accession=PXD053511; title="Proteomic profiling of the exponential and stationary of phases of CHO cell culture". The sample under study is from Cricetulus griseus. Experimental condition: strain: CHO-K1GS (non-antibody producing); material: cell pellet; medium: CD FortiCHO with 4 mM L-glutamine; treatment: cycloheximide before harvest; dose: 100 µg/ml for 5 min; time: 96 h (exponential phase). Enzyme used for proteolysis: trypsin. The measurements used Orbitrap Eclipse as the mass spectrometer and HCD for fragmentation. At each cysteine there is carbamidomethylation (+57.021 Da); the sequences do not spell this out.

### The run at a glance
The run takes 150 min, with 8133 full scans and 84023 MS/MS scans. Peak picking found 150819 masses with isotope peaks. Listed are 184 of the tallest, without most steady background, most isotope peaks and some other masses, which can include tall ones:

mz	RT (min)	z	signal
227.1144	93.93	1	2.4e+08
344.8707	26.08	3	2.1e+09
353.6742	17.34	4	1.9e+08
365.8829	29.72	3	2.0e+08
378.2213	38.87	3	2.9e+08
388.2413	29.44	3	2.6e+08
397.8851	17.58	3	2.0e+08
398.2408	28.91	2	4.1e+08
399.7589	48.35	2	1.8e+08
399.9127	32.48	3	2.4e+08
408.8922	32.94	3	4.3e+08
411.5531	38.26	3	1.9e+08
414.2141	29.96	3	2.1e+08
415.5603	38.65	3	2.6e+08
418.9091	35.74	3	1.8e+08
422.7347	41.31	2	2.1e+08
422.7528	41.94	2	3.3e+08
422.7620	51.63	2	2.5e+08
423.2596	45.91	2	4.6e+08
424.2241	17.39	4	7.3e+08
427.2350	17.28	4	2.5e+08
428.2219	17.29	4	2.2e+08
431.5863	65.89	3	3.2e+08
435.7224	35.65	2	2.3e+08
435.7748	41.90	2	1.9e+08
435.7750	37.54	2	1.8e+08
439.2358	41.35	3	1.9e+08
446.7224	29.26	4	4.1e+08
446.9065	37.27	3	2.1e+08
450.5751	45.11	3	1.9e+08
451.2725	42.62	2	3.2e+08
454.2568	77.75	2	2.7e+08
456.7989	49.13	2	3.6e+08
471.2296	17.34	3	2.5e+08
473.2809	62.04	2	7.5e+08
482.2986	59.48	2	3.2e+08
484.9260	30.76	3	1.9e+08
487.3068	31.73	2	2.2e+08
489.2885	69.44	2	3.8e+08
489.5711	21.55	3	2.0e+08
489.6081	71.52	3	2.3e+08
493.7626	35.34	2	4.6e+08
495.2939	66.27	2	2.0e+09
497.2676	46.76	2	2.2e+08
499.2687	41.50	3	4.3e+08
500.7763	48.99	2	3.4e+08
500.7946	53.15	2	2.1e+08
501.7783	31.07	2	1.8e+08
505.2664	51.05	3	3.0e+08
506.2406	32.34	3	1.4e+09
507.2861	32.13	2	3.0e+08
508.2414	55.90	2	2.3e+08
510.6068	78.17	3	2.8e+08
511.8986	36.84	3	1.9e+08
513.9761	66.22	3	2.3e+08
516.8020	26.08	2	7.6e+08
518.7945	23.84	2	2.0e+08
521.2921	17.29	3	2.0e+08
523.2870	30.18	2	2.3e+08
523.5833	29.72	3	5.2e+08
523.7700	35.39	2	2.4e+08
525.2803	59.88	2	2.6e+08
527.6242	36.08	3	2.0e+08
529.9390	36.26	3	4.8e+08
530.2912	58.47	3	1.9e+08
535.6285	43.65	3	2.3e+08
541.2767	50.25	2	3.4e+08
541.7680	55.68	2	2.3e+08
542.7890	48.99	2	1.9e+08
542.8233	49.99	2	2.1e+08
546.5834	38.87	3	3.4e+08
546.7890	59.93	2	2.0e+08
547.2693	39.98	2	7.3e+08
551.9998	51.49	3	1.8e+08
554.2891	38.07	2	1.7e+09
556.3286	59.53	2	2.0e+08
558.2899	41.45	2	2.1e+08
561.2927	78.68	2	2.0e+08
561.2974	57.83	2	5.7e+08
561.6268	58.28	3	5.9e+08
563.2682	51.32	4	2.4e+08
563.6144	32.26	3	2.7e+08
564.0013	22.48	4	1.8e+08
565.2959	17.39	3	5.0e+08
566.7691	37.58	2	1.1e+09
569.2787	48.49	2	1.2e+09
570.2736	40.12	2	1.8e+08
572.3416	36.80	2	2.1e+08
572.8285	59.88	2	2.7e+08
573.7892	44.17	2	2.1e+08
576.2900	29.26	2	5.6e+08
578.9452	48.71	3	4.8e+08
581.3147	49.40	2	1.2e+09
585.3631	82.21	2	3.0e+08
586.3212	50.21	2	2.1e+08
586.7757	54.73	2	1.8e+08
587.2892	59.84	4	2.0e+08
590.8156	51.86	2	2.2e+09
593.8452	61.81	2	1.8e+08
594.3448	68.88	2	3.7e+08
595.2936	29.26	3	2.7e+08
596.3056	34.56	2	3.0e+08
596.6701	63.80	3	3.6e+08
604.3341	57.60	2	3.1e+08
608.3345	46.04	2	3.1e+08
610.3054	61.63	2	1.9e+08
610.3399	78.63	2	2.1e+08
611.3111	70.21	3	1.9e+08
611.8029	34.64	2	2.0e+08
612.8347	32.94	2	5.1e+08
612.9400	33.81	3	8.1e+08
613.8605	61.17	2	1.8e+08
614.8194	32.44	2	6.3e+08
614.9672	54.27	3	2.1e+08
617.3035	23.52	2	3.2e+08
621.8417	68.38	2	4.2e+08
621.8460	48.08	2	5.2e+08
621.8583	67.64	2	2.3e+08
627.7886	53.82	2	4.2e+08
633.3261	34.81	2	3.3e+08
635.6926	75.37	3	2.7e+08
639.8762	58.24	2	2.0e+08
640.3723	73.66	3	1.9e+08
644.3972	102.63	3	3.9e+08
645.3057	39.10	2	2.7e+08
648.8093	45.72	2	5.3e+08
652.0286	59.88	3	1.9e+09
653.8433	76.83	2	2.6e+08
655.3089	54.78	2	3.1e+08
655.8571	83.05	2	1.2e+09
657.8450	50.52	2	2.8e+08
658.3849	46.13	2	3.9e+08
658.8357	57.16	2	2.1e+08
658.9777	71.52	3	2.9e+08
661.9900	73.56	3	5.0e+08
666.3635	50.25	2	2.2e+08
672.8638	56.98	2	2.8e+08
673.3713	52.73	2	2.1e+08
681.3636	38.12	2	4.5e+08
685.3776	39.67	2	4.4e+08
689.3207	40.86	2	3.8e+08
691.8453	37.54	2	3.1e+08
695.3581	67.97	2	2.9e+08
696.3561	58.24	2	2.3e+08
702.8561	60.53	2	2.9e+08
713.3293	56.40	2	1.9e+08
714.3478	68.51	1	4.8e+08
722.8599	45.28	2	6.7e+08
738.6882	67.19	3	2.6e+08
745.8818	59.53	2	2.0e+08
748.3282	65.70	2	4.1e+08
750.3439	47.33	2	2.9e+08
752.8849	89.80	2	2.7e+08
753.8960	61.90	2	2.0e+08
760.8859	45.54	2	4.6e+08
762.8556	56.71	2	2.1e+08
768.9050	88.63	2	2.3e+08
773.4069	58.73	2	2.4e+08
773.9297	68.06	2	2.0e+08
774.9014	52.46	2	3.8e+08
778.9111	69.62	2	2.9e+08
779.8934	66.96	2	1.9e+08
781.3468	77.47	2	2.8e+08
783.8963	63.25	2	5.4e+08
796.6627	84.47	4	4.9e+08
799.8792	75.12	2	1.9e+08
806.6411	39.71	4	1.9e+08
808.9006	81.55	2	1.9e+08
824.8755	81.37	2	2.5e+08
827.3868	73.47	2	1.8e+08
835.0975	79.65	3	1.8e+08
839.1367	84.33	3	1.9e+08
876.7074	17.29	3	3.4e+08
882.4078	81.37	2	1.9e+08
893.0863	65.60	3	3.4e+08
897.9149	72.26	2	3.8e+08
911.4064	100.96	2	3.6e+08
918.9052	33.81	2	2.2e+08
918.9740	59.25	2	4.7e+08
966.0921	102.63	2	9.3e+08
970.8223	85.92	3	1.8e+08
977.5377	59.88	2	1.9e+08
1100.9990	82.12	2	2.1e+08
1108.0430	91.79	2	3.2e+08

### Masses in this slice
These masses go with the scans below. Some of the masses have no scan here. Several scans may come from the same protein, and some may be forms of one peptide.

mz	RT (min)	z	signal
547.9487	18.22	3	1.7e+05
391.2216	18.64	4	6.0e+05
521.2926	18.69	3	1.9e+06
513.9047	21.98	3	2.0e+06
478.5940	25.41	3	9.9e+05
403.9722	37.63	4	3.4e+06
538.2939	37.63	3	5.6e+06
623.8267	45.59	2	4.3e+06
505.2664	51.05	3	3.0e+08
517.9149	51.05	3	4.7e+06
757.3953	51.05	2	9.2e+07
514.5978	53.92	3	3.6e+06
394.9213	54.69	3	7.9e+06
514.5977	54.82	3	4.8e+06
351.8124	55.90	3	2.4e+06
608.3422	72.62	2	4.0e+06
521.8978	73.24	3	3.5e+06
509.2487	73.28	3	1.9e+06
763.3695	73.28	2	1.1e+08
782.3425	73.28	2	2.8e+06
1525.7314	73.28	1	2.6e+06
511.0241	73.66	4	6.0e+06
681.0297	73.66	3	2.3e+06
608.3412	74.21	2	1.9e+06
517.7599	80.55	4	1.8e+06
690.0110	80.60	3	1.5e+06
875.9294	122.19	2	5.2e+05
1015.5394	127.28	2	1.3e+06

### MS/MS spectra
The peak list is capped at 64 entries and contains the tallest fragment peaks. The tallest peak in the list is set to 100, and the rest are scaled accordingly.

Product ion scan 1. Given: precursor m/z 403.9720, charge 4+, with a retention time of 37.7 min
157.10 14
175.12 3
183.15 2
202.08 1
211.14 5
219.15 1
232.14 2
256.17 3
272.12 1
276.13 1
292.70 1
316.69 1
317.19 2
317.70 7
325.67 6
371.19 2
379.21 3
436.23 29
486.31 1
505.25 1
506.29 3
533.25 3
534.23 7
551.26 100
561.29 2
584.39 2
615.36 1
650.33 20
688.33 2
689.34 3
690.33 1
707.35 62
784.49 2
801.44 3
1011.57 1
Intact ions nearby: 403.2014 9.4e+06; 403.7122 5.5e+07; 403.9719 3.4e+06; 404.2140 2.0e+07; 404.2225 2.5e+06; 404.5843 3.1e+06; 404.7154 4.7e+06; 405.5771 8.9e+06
Ion assignments: 157.10 y3-H2O++, 506.29 y8++, 615.36 y5, 801.44 y6, 1011.57 y8
Putative peptide: MNDIKPIWQRPSK - fair, 75%
Source protein: Endoplasmin (Hsp90b1, G3HQM6), if the peptide is right

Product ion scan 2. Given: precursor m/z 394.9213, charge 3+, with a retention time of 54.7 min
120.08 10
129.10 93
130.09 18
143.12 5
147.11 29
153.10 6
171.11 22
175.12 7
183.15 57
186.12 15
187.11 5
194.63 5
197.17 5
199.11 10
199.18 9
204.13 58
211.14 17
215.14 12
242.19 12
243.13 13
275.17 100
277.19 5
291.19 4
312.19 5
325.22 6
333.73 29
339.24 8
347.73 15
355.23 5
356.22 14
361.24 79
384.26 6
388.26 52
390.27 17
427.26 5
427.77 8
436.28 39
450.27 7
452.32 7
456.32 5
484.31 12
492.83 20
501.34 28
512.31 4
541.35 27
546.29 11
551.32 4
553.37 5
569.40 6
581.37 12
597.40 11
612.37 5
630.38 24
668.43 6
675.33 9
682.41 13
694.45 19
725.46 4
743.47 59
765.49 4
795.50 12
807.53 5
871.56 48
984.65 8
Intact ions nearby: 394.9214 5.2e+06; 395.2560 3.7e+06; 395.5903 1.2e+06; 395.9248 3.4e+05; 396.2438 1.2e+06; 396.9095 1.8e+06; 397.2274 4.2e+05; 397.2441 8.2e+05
Ion assignments: 129.10 y1-H2O, 130.09 y1-NH3, 147.11 y1, 171.11 a2, 183.15 int PI-CO, 186.12 y2-H2O, 187.11 y2-NH3, 194.63 y4++, 199.11 b2, 204.13 y2, 211.14 int PI, 215.14 int LE-CO, 242.19 int IK, 243.13 int LE, 275.17 y3, 277.19 b5++, 312.19 b3, 339.24 int PIK, 355.23 int LIAG, 356.22 int LEL, 361.24 y10+++, 388.26 y4, 427.26 int ELIA, 427.77 y8-NH3++, 436.28 y8++, 452.32 int PIKL, 484.31 y5-NH3, 492.83 y9++, 501.34 y5, 541.35 y10++, 553.37 b5, 581.37 int PIKLE, 612.37 y6-H2O, 630.38 y6, 682.41 b6, 694.45 int PIKLEL, 725.46 y7-H2O, 743.47 y7, 795.50 b7, 871.56 y8, 984.65 y9
Putative peptide: TPIKLELIAGK - firm, 99%
Source protein: CDGSH iron sulfur domain 3 (Cisd3, G3H5V7)

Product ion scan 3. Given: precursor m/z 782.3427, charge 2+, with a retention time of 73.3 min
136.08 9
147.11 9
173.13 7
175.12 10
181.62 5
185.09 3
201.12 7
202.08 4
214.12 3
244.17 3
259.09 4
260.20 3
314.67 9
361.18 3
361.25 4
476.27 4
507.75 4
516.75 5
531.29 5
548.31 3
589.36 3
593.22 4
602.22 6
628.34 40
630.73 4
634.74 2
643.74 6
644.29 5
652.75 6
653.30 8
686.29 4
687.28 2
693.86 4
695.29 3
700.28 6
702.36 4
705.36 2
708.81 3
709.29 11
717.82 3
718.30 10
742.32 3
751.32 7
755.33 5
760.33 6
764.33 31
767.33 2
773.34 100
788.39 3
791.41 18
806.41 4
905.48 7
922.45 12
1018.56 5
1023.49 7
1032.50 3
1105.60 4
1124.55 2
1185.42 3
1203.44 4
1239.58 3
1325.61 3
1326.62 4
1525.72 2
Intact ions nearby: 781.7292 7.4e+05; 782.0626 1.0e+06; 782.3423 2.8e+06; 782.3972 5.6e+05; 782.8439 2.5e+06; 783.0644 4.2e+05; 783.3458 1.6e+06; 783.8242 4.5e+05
Ion assignments: -
Putative peptide: not identified

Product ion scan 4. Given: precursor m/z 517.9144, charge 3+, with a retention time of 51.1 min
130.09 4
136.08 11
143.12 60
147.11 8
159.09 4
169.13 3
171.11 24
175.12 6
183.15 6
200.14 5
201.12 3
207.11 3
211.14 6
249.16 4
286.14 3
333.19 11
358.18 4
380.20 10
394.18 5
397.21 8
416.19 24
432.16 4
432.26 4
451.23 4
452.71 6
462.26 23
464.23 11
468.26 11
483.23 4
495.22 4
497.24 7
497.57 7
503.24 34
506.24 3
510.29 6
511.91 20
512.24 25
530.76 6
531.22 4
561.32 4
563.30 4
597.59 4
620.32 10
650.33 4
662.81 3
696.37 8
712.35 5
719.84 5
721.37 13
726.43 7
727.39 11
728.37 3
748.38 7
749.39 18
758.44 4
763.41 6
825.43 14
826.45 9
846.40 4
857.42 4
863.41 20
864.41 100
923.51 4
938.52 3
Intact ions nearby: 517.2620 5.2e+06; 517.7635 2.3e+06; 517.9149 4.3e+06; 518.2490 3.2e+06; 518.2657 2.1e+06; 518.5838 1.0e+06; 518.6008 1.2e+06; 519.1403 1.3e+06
Ion assignments: 175.12 y1, 200.14 a2, 416.19 b7++, 464.23 y4, 495.22 b9++, 511.91 prec-H2O+++, 512.24 prec-NH3+++, 563.30 y5, 620.32 y6, 721.37 y7
Putative peptide: NLLHVTDTGVGMTR with a calcium ion in place of two protons (+37.947 Da) (unlocalised) - tentative, 40%
Source protein: Endoplasmin (Hsp90b1, G3HQM6), if the peptide is right

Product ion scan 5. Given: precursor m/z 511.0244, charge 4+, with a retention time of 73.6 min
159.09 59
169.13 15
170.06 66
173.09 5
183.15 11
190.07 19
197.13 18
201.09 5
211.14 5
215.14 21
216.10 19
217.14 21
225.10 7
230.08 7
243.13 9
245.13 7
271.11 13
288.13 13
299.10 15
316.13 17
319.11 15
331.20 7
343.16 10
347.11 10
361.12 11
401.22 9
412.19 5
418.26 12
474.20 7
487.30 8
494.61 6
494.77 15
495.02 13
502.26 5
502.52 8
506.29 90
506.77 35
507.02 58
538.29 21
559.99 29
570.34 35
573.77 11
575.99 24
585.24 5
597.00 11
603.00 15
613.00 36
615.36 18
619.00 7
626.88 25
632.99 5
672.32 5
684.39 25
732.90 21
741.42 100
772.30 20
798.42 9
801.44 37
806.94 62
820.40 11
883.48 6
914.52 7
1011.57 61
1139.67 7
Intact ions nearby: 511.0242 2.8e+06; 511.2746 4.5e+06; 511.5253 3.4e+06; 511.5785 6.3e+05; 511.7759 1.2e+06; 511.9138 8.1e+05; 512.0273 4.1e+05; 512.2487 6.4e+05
Ion assignments: 159.09 immonium W, 183.15 int PI-CO, 211.14 int PI, 215.14 int EL-CO, 217.14 int LM-CO, 230.08 int ND, 243.13 int EL, 245.13 int LM, 288.13 a2, 316.13 b2, 331.20 y3, 343.16 int NDI, 361.12 int MND, 401.22 y6++, 418.26 y10+++, 474.20 int LMND, 487.30 y4, 494.61 y12+++, 506.29 y8++, 506.77 prec-NH3++++, 507.02 prec-NH3++++ isotope, 538.29 y13+++, 570.34 y9++, 575.99 y14+++, 615.36 y5, 619.00 y15+++, 626.88 y10++, 684.39 y11++, 732.90 y12-NH3++, 741.42 y12++, 772.30 b6-NH3, 798.42 y13-NH3++, 801.44 y6, 806.94 y13++, 914.52 y7, 1011.57 y8, 1139.67 y9
Putative peptide: WELMNDIKPIWQRPSK - firm, 99%
Source protein: Endoplasmin (Hsp90b1, G3HQM6)

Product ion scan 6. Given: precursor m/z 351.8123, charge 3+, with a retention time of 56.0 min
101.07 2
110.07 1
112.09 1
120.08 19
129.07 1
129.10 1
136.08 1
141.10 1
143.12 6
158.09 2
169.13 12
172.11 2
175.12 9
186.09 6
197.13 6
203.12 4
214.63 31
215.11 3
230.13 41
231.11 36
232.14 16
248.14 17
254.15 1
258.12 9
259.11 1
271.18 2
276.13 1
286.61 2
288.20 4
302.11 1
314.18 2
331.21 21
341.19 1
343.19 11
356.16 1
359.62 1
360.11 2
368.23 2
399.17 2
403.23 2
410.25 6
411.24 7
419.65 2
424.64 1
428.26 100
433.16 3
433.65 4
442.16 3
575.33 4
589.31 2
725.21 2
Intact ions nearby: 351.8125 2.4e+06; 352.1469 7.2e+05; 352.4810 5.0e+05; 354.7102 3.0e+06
Ion assignments: -
Putative peptide: unassigned

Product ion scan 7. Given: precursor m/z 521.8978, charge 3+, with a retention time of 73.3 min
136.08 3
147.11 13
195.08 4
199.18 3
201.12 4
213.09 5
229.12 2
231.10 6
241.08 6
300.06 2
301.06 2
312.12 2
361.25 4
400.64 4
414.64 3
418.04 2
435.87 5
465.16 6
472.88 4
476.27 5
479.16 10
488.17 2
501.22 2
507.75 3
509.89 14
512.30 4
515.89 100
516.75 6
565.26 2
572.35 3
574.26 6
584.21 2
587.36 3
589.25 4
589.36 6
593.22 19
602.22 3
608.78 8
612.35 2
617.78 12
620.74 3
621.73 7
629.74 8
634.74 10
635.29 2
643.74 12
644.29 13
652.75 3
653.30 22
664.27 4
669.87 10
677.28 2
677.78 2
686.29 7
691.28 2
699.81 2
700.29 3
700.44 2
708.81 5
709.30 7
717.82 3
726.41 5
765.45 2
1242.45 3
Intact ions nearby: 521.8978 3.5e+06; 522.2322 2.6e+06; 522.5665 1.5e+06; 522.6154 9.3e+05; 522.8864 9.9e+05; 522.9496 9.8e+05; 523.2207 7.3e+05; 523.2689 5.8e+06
Ion assignments: 136.08 immonium Y, 147.11 y1, 201.12 int LD-CO, 229.12 int LD, 231.10 a2, 241.08 b2-H2O, 312.12 b3-H2O, 361.25 y3, 435.87 y11+++, 476.27 y4, 515.89 prec-H2O+++, 565.26 y9-H2O++, 574.26 y9++, 589.36 y5, 608.78 y10-H2O++, 617.78 y10++, 644.29 y11-H2O++, 653.30 y11++, 708.81 y12-H2O++, 717.82 y12++
Putative peptide: EEASDYLELDTIK plus a calcium ion in place of two protons (+37.947 Da), site not determined - good, 90%
Source protein: Endoplasmin (Hsp90b1, G3HQM6)

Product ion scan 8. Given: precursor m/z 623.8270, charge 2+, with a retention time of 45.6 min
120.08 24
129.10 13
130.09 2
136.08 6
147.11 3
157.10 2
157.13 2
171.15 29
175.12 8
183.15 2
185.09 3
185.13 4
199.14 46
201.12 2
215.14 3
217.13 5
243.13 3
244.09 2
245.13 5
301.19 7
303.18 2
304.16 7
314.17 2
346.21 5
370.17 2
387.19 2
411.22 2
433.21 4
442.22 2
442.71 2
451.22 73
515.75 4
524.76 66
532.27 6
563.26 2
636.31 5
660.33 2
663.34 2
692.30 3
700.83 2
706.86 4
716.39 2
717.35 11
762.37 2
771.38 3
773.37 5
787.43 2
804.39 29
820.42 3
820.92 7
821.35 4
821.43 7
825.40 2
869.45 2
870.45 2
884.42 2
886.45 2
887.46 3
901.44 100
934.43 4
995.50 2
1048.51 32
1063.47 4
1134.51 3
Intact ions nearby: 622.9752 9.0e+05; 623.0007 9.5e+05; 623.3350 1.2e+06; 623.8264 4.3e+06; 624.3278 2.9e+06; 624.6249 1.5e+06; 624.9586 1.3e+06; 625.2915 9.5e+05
Ion assignments: 120.08 immonium F, 157.10 int PS-CO, 171.15 a2, 175.12 y1, 185.09 int PS, 199.14 b2, 217.13 int FP-CO, 245.13 int FP, 304.16 y2, 346.21 b3, 370.17 int PSGQ, 433.21 y3, 442.22 y8-H2O++, 442.71 y8-NH3++, 451.22 y8++, 515.75 y9-H2O++, 524.76 y9++, 532.27 y4, 660.33 y5, 717.35 y6, 804.39 y7, 884.42 y8-NH3, 901.44 y8, 1048.51 y9
Putative peptide: VVFPSGQVEER - firm, 99%
Source protein: Mitochondrial rRNA methyltransferase 3 (Mrm3, G3HTH0)

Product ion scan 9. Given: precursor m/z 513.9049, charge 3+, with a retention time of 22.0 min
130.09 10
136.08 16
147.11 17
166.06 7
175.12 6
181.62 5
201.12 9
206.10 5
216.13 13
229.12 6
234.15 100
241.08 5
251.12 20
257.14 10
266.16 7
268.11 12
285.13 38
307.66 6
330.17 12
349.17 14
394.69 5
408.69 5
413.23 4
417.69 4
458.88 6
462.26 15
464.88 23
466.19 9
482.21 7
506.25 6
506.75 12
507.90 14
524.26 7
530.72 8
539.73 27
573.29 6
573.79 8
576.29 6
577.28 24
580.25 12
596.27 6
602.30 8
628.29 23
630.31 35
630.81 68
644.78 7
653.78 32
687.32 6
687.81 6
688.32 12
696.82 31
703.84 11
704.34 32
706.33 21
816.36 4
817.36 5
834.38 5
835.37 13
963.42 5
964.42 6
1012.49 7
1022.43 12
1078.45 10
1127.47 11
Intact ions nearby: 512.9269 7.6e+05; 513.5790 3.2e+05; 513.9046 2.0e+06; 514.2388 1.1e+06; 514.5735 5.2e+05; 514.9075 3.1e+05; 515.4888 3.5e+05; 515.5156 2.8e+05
Ion assignments: 130.09 y1-NH3, 136.08 immonium Y, 147.11 y1, 201.12 int DL-CO, 216.13 y2-H2O, 229.12 int DL, 234.15 y2, 257.14 a2, 266.16 int HK, 285.13 b2, 349.17 y3, 408.69 b6-H2O++, 413.23 b3, 417.69 b6++, 462.26 y4, 464.88 y11+++, 482.21 b7++, 507.90 prec-H2O+++, 530.72 b8-H2O++, 539.73 b8++, 576.29 b4, 577.28 y5, 596.27 b9++, 628.29 y10++, 644.78 b10-H2O++, 653.78 b10++, 687.32 b5-H2O, 687.81 y11-H2O++, 688.32 b5-NH3, 696.82 y11++, 706.33 y6, 816.36 b6-H2O, 817.36 b6-NH3, 834.38 b6, 835.37 y7, 963.42 b7, 964.42 y8, 1078.45 b8, 1127.47 y9
Putative peptide: FHKYEEEDLDSK - firm, 99%
Source protein: Mitochondrial rRNA methyltransferase 3 (Mrm3, G3HTH0)

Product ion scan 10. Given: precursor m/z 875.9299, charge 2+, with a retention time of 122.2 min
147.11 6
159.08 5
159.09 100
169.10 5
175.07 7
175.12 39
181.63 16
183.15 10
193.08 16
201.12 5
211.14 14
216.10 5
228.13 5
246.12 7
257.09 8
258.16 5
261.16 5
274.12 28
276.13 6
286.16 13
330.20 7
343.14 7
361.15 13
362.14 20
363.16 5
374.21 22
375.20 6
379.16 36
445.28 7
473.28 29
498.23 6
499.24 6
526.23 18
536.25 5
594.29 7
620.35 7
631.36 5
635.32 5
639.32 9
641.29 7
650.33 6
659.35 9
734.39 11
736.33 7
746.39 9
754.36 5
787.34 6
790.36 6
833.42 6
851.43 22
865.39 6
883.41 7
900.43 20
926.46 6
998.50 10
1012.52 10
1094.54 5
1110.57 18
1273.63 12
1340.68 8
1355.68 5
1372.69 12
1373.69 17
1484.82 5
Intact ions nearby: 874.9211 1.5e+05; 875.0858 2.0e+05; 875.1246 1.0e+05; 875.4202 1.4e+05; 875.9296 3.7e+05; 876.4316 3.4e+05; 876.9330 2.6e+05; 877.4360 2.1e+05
Ion assignments: 159.09 immonium W, 175.07 y2-H2O, 183.15 int PI-CO, 193.08 y2, 211.14 int PI, 216.10 int SQ, 228.13 int IN, 246.12 int WS-CO, 258.16 int VW-CO, 261.16 int FI, 274.12 int WS, 276.13 int QF, 286.16 int VW, 361.15 b3-H2O, 362.14 b3-NH3, 363.16 int SQF, 374.21 int PIY, 375.20 int FIN, 379.16 b3, 473.28 int PIYV, 498.23 a4, 526.23 b4, 536.25 int YVWS, 639.32 b5, 641.29 y5, 659.35 int PIYVW, 736.33 b6-NH3, 746.39 int PIYVWS, 833.42 y7-H2O, 851.43 y7, 883.41 b7-NH3, 900.43 b7, 998.50 y8, 1094.54 y9-H2O, 1110.57 b9, 1273.63 b10, 1355.68 b11-NH3, 1372.69 b11, 1373.69 b11 isotope
Putative peptide: YSQFINFPIYVWSS - firm, 99%
Source protein: Endoplasmin (Hsp90b1, G3HQM6)

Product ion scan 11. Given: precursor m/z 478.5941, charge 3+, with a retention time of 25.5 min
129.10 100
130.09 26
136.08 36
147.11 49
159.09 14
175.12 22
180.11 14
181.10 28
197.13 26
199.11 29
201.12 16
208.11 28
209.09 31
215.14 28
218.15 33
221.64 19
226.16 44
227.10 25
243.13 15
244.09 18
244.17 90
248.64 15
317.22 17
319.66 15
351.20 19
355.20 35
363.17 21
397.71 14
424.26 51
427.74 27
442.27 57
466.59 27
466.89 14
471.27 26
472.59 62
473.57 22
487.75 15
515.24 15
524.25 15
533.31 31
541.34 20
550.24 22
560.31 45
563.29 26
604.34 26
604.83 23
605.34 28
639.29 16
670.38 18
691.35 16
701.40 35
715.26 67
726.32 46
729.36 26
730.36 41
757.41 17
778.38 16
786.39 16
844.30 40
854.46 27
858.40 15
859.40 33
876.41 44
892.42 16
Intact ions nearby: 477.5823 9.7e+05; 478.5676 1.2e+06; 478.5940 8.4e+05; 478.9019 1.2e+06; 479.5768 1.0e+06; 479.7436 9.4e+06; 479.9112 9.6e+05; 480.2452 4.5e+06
Ion assignments: 129.10 y1-H2O, 130.09 y1-NH3, 147.11 y1, 208.11 b2-H2O, 209.09 b2-NH3, 221.64 y4++, 226.16 y2-H2O, 244.17 y2, 355.20 int PKE, 424.26 y4-H2O, 427.74 y8++, 442.27 y4, 472.59 prec-H2O+++, 487.75 b9-H2O++, 541.34 y5, 563.29 b5-NH3, 604.83 y11++, 670.38 y6, 757.41 y7, 854.46 y8, 876.41 b8-NH3
Putative peptide: QPPKEPSEVPTPK - firm, 99%
Source protein: High mobility group protein HMG-I/HMG-Y (LOC100766946, A0A3L7I1G3)
Probable second peptide in the scan: QLYHNSMNEVAK, 3+, precursor 478.57. Ions: 218.15 y2, 317.22 y3, 560.31 y5, 691.35 y6, 778.38 y7, 892.42 y8

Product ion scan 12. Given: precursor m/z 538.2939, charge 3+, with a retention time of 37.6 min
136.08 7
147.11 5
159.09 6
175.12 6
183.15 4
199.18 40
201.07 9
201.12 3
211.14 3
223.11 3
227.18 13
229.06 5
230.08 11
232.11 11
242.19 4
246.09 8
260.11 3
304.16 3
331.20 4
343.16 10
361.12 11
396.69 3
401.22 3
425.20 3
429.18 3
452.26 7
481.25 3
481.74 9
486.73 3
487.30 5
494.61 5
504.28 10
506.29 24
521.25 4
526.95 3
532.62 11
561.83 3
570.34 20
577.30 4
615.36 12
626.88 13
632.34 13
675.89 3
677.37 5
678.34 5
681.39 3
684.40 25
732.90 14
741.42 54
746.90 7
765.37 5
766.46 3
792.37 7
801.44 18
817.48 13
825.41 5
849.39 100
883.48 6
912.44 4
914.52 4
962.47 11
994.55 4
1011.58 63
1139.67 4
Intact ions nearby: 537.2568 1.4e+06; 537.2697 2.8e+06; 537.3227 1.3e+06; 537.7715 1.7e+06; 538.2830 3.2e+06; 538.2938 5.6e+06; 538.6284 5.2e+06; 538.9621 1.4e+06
Against scan 5, the neutral mass is about 428.21 Da lighter. The peaks in common include scan 5's y8, y8++, y9, y9++, y10++, y11++, y12++ and y12+++.
Ion assignments: 147.11 y1, 159.09 immonium W, 183.15 int PI-CO, 211.14 int PI, 229.06 b2-NH3, 230.08 int ND, 242.19 int IK, 246.09 b2, 331.20 y3, 343.16 int NDI, 361.12 b3, 401.22 y6++, 487.30 y4, 494.61 y12+++, 506.29 y8++, 532.62 prec-NH3+++, 561.83 y9-NH3++, 570.34 y9++, 615.36 y5, 626.88 y10++, 675.89 y11-NH3++, 681.39 int PIWQR, 684.40 y11++, 732.90 y12-NH3++, 741.42 y12++, 801.44 y6, 914.52 y7, 994.55 y8-NH3, 1011.58 y8, 1139.67 y9
Putative peptide: MNDIKPIWQRPSK - firm, 99%
Source protein: Endoplasmin (Hsp90b1, G3HQM6)

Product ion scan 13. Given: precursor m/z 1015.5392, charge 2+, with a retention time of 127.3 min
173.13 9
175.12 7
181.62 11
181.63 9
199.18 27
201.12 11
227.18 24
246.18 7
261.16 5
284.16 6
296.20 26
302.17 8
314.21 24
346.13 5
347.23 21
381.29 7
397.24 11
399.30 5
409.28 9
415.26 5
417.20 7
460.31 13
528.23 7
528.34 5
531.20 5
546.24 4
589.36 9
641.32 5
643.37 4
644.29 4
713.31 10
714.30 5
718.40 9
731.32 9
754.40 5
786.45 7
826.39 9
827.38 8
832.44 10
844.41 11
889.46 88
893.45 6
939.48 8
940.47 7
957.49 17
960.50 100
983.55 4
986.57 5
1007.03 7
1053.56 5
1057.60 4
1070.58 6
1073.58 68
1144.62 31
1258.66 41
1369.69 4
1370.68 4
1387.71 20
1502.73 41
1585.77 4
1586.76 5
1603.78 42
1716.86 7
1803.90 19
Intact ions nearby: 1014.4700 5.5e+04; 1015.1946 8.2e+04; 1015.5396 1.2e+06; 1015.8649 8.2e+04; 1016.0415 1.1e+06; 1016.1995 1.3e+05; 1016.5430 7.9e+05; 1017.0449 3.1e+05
Ion assignments: 173.13 int IS-CO, 199.18 a2, 201.12 int IS, 227.18 b2, 246.18 y2, 284.16 int SLT-H2O, 296.20 b3-H2O, 302.17 int SLT, 314.21 b3, 346.13 int TDE, 347.23 y3, 409.28 b4-H2O, 415.26 int ISLT, 417.20 int SLTD, 460.31 y4, 528.34 b5, 589.36 y5, 643.37 b6, 718.40 y6, 754.40 b7-H2O, 832.44 y7, 889.46 y8, 893.45 y17-H2O++, 939.48 b9-H2O, 940.47 b9-NH3, 957.49 b9, 960.50 y9, 1007.03 prec-NH3++, 1053.56 b10-NH3, 1070.58 b10, 1073.58 y10, 1144.62 y11, 1258.66 y12, 1369.69 y13-H2O, 1370.68 y13-NH3, 1387.71 y13, 1502.73 y14, 1585.77 y15-H2O, 1586.76 y15-NH3, 1603.78 y15, 1716.86 y16, 1803.90 y17
Putative peptide: LISLTDENALAGNEELTVK - firm, 99%
Source protein: Endoplasmin (Hsp90b1, G3HQM6)

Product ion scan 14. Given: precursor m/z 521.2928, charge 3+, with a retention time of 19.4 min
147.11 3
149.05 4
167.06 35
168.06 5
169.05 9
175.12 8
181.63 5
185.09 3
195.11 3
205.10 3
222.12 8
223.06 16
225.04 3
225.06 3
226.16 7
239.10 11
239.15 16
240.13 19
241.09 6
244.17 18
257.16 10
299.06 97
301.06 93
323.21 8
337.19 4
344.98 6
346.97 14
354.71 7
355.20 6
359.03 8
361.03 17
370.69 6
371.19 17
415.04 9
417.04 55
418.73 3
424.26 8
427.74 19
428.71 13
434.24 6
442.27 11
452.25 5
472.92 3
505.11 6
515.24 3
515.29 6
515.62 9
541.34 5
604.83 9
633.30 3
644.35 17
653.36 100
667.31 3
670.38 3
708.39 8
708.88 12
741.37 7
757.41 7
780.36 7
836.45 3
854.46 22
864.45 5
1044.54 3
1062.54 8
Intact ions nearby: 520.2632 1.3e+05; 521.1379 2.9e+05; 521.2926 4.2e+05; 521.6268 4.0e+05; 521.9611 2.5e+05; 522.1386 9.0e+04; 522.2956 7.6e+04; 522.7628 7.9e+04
Against scan 11, this peptide measures about 128.10 Da heavier. Shared peaks include that scan's y2, y4, y5, y6, y7, y8, y8++ and y11++.
Ion assignments: 147.11 y1, 226.16 y2-H2O, 239.15 b2-H2O, 240.13 b2-NH3, 244.17 y2, 257.16 b2, 323.21 int PPK, 337.19 b3-NH3, 354.71 b6++, 355.20 int PKE, 418.73 y8-H2O++, 424.26 y4-H2O, 427.74 y8++, 434.24 b4-NH3, 442.27 y4, 452.25 int PPKE, 515.29 prec-H2O+++, 515.62 prec-NH3+++, 541.34 y5, 604.83 y11++, 644.35 y12-H2O++, 653.36 y12++, 670.38 y6, 708.88 y13-NH3++, 757.41 y7, 836.45 y8-H2O, 854.46 y8
Putative peptide: KQPPKEPSEVPTPK - firm, 99%
Source protein: High mobility group protein HMG-I/HMG-Y (LOC100766946, A0A3L7I1G3)

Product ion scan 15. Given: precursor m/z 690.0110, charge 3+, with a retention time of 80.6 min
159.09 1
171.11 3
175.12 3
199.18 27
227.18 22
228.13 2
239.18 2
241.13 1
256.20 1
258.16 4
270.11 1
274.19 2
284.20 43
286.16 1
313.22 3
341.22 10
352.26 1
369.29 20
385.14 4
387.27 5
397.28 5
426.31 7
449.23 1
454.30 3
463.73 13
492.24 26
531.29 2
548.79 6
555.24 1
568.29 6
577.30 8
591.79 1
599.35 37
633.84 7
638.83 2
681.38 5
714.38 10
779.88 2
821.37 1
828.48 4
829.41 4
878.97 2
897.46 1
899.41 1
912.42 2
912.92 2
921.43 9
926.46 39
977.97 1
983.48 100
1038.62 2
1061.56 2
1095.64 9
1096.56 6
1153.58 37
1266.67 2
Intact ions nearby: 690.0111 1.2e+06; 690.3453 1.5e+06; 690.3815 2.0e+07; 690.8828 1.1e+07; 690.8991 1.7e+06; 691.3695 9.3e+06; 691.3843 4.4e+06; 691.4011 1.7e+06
Ion assignments: -
Putative peptide: no confident match

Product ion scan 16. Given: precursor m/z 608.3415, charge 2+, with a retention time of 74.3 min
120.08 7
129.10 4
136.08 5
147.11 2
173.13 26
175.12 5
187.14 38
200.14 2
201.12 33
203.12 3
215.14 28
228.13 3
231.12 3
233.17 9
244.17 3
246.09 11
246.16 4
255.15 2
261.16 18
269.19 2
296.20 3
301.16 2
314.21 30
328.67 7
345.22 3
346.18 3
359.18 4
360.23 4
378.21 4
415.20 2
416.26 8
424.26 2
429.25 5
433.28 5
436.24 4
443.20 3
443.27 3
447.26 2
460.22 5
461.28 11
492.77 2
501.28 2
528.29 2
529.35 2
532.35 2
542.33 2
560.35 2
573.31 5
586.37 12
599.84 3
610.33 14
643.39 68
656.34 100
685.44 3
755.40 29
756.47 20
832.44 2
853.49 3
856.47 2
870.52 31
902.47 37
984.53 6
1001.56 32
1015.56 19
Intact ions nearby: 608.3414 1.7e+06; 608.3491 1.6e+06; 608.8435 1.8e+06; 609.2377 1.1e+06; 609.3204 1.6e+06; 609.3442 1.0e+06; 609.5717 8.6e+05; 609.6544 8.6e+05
Ion assignments: 120.08 immonium F, 173.13 a2, 175.12 y1, 201.12 b2, 233.17 int LF-CO, 255.15 y2-NH3, 261.16 int LF, 296.20 b3-H2O, 314.21 b3, 328.67 y6++, 360.23 int LFV, 378.21 y7++, 433.28 a4, 443.27 b4-H2O, 461.28 b4, 532.35 a5, 542.33 b5-H2O, 560.35 b5, 656.34 y6, 755.40 y7, 902.47 y8, 1015.56 y9
Putative peptide: SILFVPTS(fo)APR - tentative, 55%; or SILFVPT(fo)SAPR - speculative, 30%
Same sequence; the site is what is uncertain.
Source protein: Endoplasmin (Hsp90b1, G3HQM6)

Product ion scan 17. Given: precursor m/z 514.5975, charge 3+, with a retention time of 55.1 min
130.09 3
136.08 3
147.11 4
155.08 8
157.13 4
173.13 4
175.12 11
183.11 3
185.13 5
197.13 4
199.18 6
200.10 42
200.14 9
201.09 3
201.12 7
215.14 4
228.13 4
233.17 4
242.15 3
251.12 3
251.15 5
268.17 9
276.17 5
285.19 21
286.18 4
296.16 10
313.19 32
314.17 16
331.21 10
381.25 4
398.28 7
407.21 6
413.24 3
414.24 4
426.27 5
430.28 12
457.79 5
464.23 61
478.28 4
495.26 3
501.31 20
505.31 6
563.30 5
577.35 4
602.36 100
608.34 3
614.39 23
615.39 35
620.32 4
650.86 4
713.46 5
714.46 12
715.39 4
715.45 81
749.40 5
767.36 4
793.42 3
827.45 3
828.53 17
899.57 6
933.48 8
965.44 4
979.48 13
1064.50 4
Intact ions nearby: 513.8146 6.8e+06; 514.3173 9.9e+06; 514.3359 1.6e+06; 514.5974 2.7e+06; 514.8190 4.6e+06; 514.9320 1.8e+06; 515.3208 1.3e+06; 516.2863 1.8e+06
Ion assignments: 175.12 y1, 200.14 a2, 228.13 b2, 276.17 y2, 407.21 y3, 464.23 y4, 478.28 b4, 563.30 y5, 577.35 b5, 620.32 y6, 793.42 b7, 965.44 y9, 979.48 b9, 1064.50 y10
Putative peptide: NLLHVTDT(fo)GVGMTR - fair, 80%; or NLLHVT(fo)DTGVGMTR - speculative, 10%
Same sequence; the site is what is uncertain.
Source protein: Endoplasmin (Hsp90b1, G3HQM6)

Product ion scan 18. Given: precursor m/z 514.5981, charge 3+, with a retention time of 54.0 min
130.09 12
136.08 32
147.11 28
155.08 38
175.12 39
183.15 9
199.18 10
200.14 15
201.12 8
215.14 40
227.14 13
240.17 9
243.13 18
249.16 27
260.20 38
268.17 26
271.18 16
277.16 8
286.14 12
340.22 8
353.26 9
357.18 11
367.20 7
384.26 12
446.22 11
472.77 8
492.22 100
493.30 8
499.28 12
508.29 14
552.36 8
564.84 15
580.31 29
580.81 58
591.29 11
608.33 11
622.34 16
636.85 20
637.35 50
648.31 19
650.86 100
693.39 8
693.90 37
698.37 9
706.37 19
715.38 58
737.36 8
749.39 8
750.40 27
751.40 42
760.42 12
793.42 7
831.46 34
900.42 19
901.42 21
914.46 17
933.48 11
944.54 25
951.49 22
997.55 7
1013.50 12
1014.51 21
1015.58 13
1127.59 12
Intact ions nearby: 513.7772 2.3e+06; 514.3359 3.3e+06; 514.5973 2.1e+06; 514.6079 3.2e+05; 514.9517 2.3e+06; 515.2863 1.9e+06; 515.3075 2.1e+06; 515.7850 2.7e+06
Ion assignments: 175.12 y1, 200.14 a2, 492.22 y4, 591.29 y5, 648.31 y6, 793.42 b7, 933.48 b9-H2O, 951.49 b9
Putative peptide: NLLHVTDTGVGMT(fo)R - tentative, 40%
Source protein: Endoplasmin (Hsp90b1, G3HQM6), if the peptide is right

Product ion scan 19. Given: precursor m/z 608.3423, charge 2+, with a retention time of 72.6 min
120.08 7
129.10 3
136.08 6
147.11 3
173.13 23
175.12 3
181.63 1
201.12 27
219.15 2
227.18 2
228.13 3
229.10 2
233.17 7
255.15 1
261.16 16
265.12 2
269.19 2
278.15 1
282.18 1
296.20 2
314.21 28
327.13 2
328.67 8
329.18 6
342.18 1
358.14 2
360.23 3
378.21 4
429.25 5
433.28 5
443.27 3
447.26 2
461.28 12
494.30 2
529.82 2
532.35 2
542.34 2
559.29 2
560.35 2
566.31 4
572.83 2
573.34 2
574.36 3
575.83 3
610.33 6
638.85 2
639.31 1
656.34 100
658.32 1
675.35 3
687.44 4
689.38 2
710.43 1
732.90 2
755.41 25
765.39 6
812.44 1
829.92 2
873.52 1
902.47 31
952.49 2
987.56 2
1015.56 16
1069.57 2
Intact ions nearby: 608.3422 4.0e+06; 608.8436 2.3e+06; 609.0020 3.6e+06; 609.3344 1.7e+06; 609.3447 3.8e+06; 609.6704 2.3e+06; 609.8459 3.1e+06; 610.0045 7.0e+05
Ion assignments: 120.08 immonium F, 173.13 a2, 175.12 y1, 201.12 b2, 227.18 int IL, 233.17 int LF-CO, 255.15 y2-NH3, 261.16 int LF, 296.20 b3-H2O, 314.21 b3, 328.67 y6++, 360.23 int LFV, 378.21 y7++, 433.28 a4, 443.27 b4-H2O, 461.28 b4, 532.35 a5, 542.34 b5-H2O, 559.29 y5, 560.35 b5, 639.31 y6-NH3, 656.34 y6, 755.41 y7, 902.47 y8, 1015.56 y9
Putative peptide: SILFVPTS(fo)APR - tentative, 55%; or SILFVPT(fo)SAPR - speculative, 30%
Same sequence; the site is what is uncertain.
Source protein: Endoplasmin (Hsp90b1, G3HQM6)

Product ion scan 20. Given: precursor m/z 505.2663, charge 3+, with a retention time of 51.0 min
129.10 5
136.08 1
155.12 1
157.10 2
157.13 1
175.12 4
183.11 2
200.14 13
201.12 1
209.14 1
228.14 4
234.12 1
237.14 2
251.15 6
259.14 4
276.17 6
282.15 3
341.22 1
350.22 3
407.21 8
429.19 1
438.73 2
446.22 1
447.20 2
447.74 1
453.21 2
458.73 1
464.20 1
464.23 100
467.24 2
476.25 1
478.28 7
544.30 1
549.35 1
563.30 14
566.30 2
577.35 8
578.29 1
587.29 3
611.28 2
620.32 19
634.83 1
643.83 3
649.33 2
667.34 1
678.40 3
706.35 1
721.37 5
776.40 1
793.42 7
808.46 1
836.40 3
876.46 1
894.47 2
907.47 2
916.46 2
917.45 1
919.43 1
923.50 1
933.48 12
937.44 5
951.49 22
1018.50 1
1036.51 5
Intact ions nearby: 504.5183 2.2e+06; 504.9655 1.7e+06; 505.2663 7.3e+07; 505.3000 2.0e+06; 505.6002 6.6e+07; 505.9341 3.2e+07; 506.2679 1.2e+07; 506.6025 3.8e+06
Ion assignments: 129.10 int GV-CO, 157.10 int GV, 175.12 y1, 183.11 int VT-H2O, 200.14 a2, 201.12 int VT, 209.14 int HV-CO, 228.14 b2, 237.14 int HV, 251.15 int LH, 259.14 y2-NH3, 276.17 y2, 282.15 y5++, 341.22 b3, 350.22 int LHV, 407.21 y3, 438.73 b8-H2O++, 446.22 y4-H2O, 447.20 y4-NH3, 447.74 b8++, 453.21 int HVTD, 464.23 y4, 467.24 b9-H2O++, 476.25 b9++, 478.28 b4, 549.35 a5, 563.30 y5, 577.35 b5, 578.29 y11-H2O++, 587.29 y11++, 620.32 y6, 634.83 y12-H2O++, 643.83 y12++, 678.40 b6, 721.37 y7, 776.40 b7-NH3, 793.42 b7, 836.40 y8, 876.46 b8-H2O, 894.47 b8, 919.43 y9-H2O, 923.50 a9, 933.48 b9-H2O, 937.44 y9, 951.49 b9, 1018.50 y10-H2O, 1036.51 y10
Putative peptide: NLLHVTDTGVGMTR - firm, 99%
Source protein: Endoplasmin (Hsp90b1, G3HQM6)

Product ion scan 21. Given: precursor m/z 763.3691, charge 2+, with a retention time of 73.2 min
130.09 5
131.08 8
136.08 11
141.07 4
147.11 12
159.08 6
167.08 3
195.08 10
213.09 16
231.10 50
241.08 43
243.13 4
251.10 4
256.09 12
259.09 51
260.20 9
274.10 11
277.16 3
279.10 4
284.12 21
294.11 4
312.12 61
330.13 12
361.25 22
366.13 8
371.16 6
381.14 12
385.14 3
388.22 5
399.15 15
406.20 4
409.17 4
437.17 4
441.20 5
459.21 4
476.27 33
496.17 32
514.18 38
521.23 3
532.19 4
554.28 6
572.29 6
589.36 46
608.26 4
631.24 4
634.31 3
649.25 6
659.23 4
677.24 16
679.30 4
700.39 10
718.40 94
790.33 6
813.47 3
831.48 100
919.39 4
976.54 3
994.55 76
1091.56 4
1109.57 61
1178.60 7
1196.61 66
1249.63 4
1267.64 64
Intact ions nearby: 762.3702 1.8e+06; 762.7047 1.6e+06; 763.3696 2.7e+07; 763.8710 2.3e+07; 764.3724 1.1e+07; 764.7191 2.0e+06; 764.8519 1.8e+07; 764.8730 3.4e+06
Compared with scan 7, this peptide measures about 37.95 Da lighter. Shared peaks include that scan's y1, y3, y4 and y5.
Ion assignments: 130.09 y1-NH3, 131.08 int AS-CO, 136.08 immonium Y, 141.07 int AS-H2O, 147.11 y1, 159.08 int AS, 231.10 a2, 241.08 b2-H2O, 243.13 int LE, 251.10 int DY-CO, 256.09 int ASD-H2O, 259.09 b2, 260.20 y2, 274.10 int ASD, 277.16 int YL, 279.10 int DY, 312.12 b3-H2O, 330.13 b3, 361.25 y3, 366.13 int SDY, 399.15 b4-H2O, 406.20 int YLE, 437.17 int ASDY, 459.21 int ELDT, 476.27 y4, 514.18 b5-H2O, 521.23 int DYLE, 532.19 b5, 589.36 y5, 677.24 b6-H2O, 700.39 y6-H2O, 718.40 y6, 790.33 b7-H2O, 813.47 y7-H2O, 831.48 y7, 976.54 y8-H2O, 994.55 y8, 1091.56 y9-H2O, 1109.57 y9, 1178.60 y10-H2O, 1196.61 y10, 1249.63 y11-H2O, 1267.64 y11
Putative peptide: EEASDYLELDTIK - firm, 99%
Source protein: Endoplasmin (Hsp90b1, G3HQM6)

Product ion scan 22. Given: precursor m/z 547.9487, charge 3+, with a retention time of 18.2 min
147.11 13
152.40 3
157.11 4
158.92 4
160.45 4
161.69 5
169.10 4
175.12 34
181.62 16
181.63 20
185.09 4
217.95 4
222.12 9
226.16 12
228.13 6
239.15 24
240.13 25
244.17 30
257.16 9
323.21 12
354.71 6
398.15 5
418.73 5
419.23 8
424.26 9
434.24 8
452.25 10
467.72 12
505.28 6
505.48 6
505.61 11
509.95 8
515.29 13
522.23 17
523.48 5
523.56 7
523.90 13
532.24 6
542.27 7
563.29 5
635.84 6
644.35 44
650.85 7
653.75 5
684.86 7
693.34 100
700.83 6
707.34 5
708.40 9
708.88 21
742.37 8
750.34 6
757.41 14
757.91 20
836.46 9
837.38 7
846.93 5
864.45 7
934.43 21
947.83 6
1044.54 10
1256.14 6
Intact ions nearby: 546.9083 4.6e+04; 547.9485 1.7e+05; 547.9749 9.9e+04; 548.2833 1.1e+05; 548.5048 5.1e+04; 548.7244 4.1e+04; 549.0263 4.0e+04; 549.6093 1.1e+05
Against scan 14, the neutral mass is about 79.97 Da heavier. Shared peaks include scan 14's b2, b6++, y1 and y2. Shifted by that mass, divided by the ion's charge: that scan's y4 to 522.23, y6 to 750.34, y7 to 837.38, y8 to 934.43, y8++ to 467.72.
Ion assignments: 147.11 y1, 169.10 b3-NH3++, 185.09 int PS, 226.16 y2-H2O, 239.15 b2-H2O, 240.13 b2-NH3, 244.17 y2, 257.16 b2, 323.21 int PPK, 354.71 b6++, 418.73 y8-H3PO4++, 424.26 y4-H3PO4, 434.24 b4-NH3, 452.25 int PPKE, 467.72 y8++, 515.29 prec-H3PO4+++, 522.23 y4, 532.24 y9++, 542.27 prec-NH3+++, 644.35 y12-H3PO4++, 650.85 b12-H3PO4++, 693.34 y12++, 708.40 b6, 750.34 y6, 836.46 y8-H3PO4, 837.38 y7, 934.43 y8
Putative peptide: KQPPKEPSEVPT(ph)PK - firm, 98%
Source protein: High mobility group protein HMG-I/HMG-Y (LOC100766946, A0A3L7I1G3)

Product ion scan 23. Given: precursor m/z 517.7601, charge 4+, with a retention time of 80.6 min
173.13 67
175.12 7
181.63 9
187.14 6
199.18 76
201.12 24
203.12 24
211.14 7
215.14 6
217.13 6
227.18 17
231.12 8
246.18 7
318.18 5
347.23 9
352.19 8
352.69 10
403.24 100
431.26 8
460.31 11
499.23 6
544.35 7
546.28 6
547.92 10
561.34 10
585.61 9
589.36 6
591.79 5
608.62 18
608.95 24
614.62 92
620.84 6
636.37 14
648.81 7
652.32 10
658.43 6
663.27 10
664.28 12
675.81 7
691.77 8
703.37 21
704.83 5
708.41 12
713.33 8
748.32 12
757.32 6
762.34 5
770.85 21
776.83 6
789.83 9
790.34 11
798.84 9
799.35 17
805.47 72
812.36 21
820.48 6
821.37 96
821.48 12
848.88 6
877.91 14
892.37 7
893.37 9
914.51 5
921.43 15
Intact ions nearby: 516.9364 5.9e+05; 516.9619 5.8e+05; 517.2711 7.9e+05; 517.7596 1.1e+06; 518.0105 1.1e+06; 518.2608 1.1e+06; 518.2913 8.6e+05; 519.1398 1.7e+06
Against scan 13, the neutral mass is about 37.95 Da heavier. Recurring here: that scan's b2, y2, y3, y4 and y5.
Ion assignments: 199.18 a2, 227.18 b2, 246.18 y2, 347.23 y3, 460.31 y4, 589.36 y5, 591.79 y11++, 648.81 y12++, 713.33 y13++, 762.34 y14-NH3++, 770.85 y14++, 812.36 y15-H2O++, 821.37 y15++, 877.91 y16++, 921.43 y17++
Putative peptide: LISLTDENALAGNEELTVK, carrying a calcium ion in place of two protons (+37.947 Da) at an undetermined site - good, 90%
Source protein: Endoplasmin (Hsp90b1, G3HQM6)

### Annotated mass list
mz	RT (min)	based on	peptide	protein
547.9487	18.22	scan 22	KQPPKEPSEVPT(ph)PK	High mobility group protein HMG-I/HMG-Y (A0A3L7I1G3)
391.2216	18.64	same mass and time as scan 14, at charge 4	KQPPKEPSEVPTPK	High mobility group protein HMG-I/HMG-Y (A0A3L7I1G3)
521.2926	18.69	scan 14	KQPPKEPSEVPTPK	High mobility group protein HMG-I/HMG-Y (A0A3L7I1G3)
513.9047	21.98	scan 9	FHKYEEEDLDSK	Mrm3
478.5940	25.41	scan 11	QPPKEPSEVPTPK	High mobility group protein HMG-I/HMG-Y (A0A3L7I1G3)
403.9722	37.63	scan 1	MNDIKPIWQRPSK (uncertain)	Hsp90b1, if the peptide is right
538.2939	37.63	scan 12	MNDIKPIWQRPSK	Hsp90b1
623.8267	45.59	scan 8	VVFPSGQVEER	Mrm3
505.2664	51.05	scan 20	NLLHVTDTGVGMTR	Hsp90b1
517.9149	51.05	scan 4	NLLHVTDTGVGMTR with a calcium ion in place of two protons (+37.947 Da) (unlocalised) (only a guess)	Hsp90b1, if the peptide is right
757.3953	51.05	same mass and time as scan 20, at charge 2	NLLHVTDTGVGMTR	Hsp90b1
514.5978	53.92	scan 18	NLLHVTDTGVGMT(fo)R (only a guess)	Hsp90b1, if the peptide is right
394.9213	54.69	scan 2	TPIKLELIAGK	Cisd3
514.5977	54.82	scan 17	NLLHVTDT(fo)GVGMTR (site uncertain)	Hsp90b1
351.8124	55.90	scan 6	not assigned	-
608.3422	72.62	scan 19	SILFVPTS(fo)APR (site uncertain)	Hsp90b1
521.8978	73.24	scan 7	EEASDYLELDTIK with a calcium ion in place of two protons (+37.947 Da); the site is not settled	Hsp90b1
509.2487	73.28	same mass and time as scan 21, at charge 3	EEASDYLELDTIK	Hsp90b1
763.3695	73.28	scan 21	EEASDYLELDTIK	Hsp90b1
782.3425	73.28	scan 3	not assigned	-
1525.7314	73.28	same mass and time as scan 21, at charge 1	EEASDYLELDTIK	Hsp90b1
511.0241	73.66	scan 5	WELMNDIKPIWQRPSK	Hsp90b1
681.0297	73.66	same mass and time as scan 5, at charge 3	WELMNDIKPIWQRPSK	Hsp90b1
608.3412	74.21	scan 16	SILFVPTS(fo)APR (site uncertain)	Hsp90b1
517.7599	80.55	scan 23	LISLTDENALAGNEELTVK, carrying a calcium ion in place of two protons (+37.947 Da) at an undetermined site	Hsp90b1
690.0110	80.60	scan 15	not assigned	-
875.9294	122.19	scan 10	YSQFINFPIYVWSS	Hsp90b1
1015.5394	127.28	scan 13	LISLTDENALAGNEELTVK	Hsp90b1

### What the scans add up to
- Scans 5, 7, 10, 12, 13, 16, 17, 19, 20, 21 and 23: 7 peptides of Endoplasmin (Hsp90b1, G3HQM6). These scans cover residues 117-135, 143-156, 253-265, 271-284, 333-348 and 385-395 of its 803 residues. Scans 1, 4 and 18 may belong here too.
- Scans 8 and 9: 2 peptides of Mitochondrial rRNA methyltransferase 3 (Mrm3, G3HTH0). These scans cover residues 40-50 and 316-327 of its 419 residues.
- Scans 11, 14 and 22: 2 peptides of High mobility group protein HMG-I/HMG-Y (LOC100766946, A0A3L7I1G3). These scans cover residues 31-44 of its 96 residues.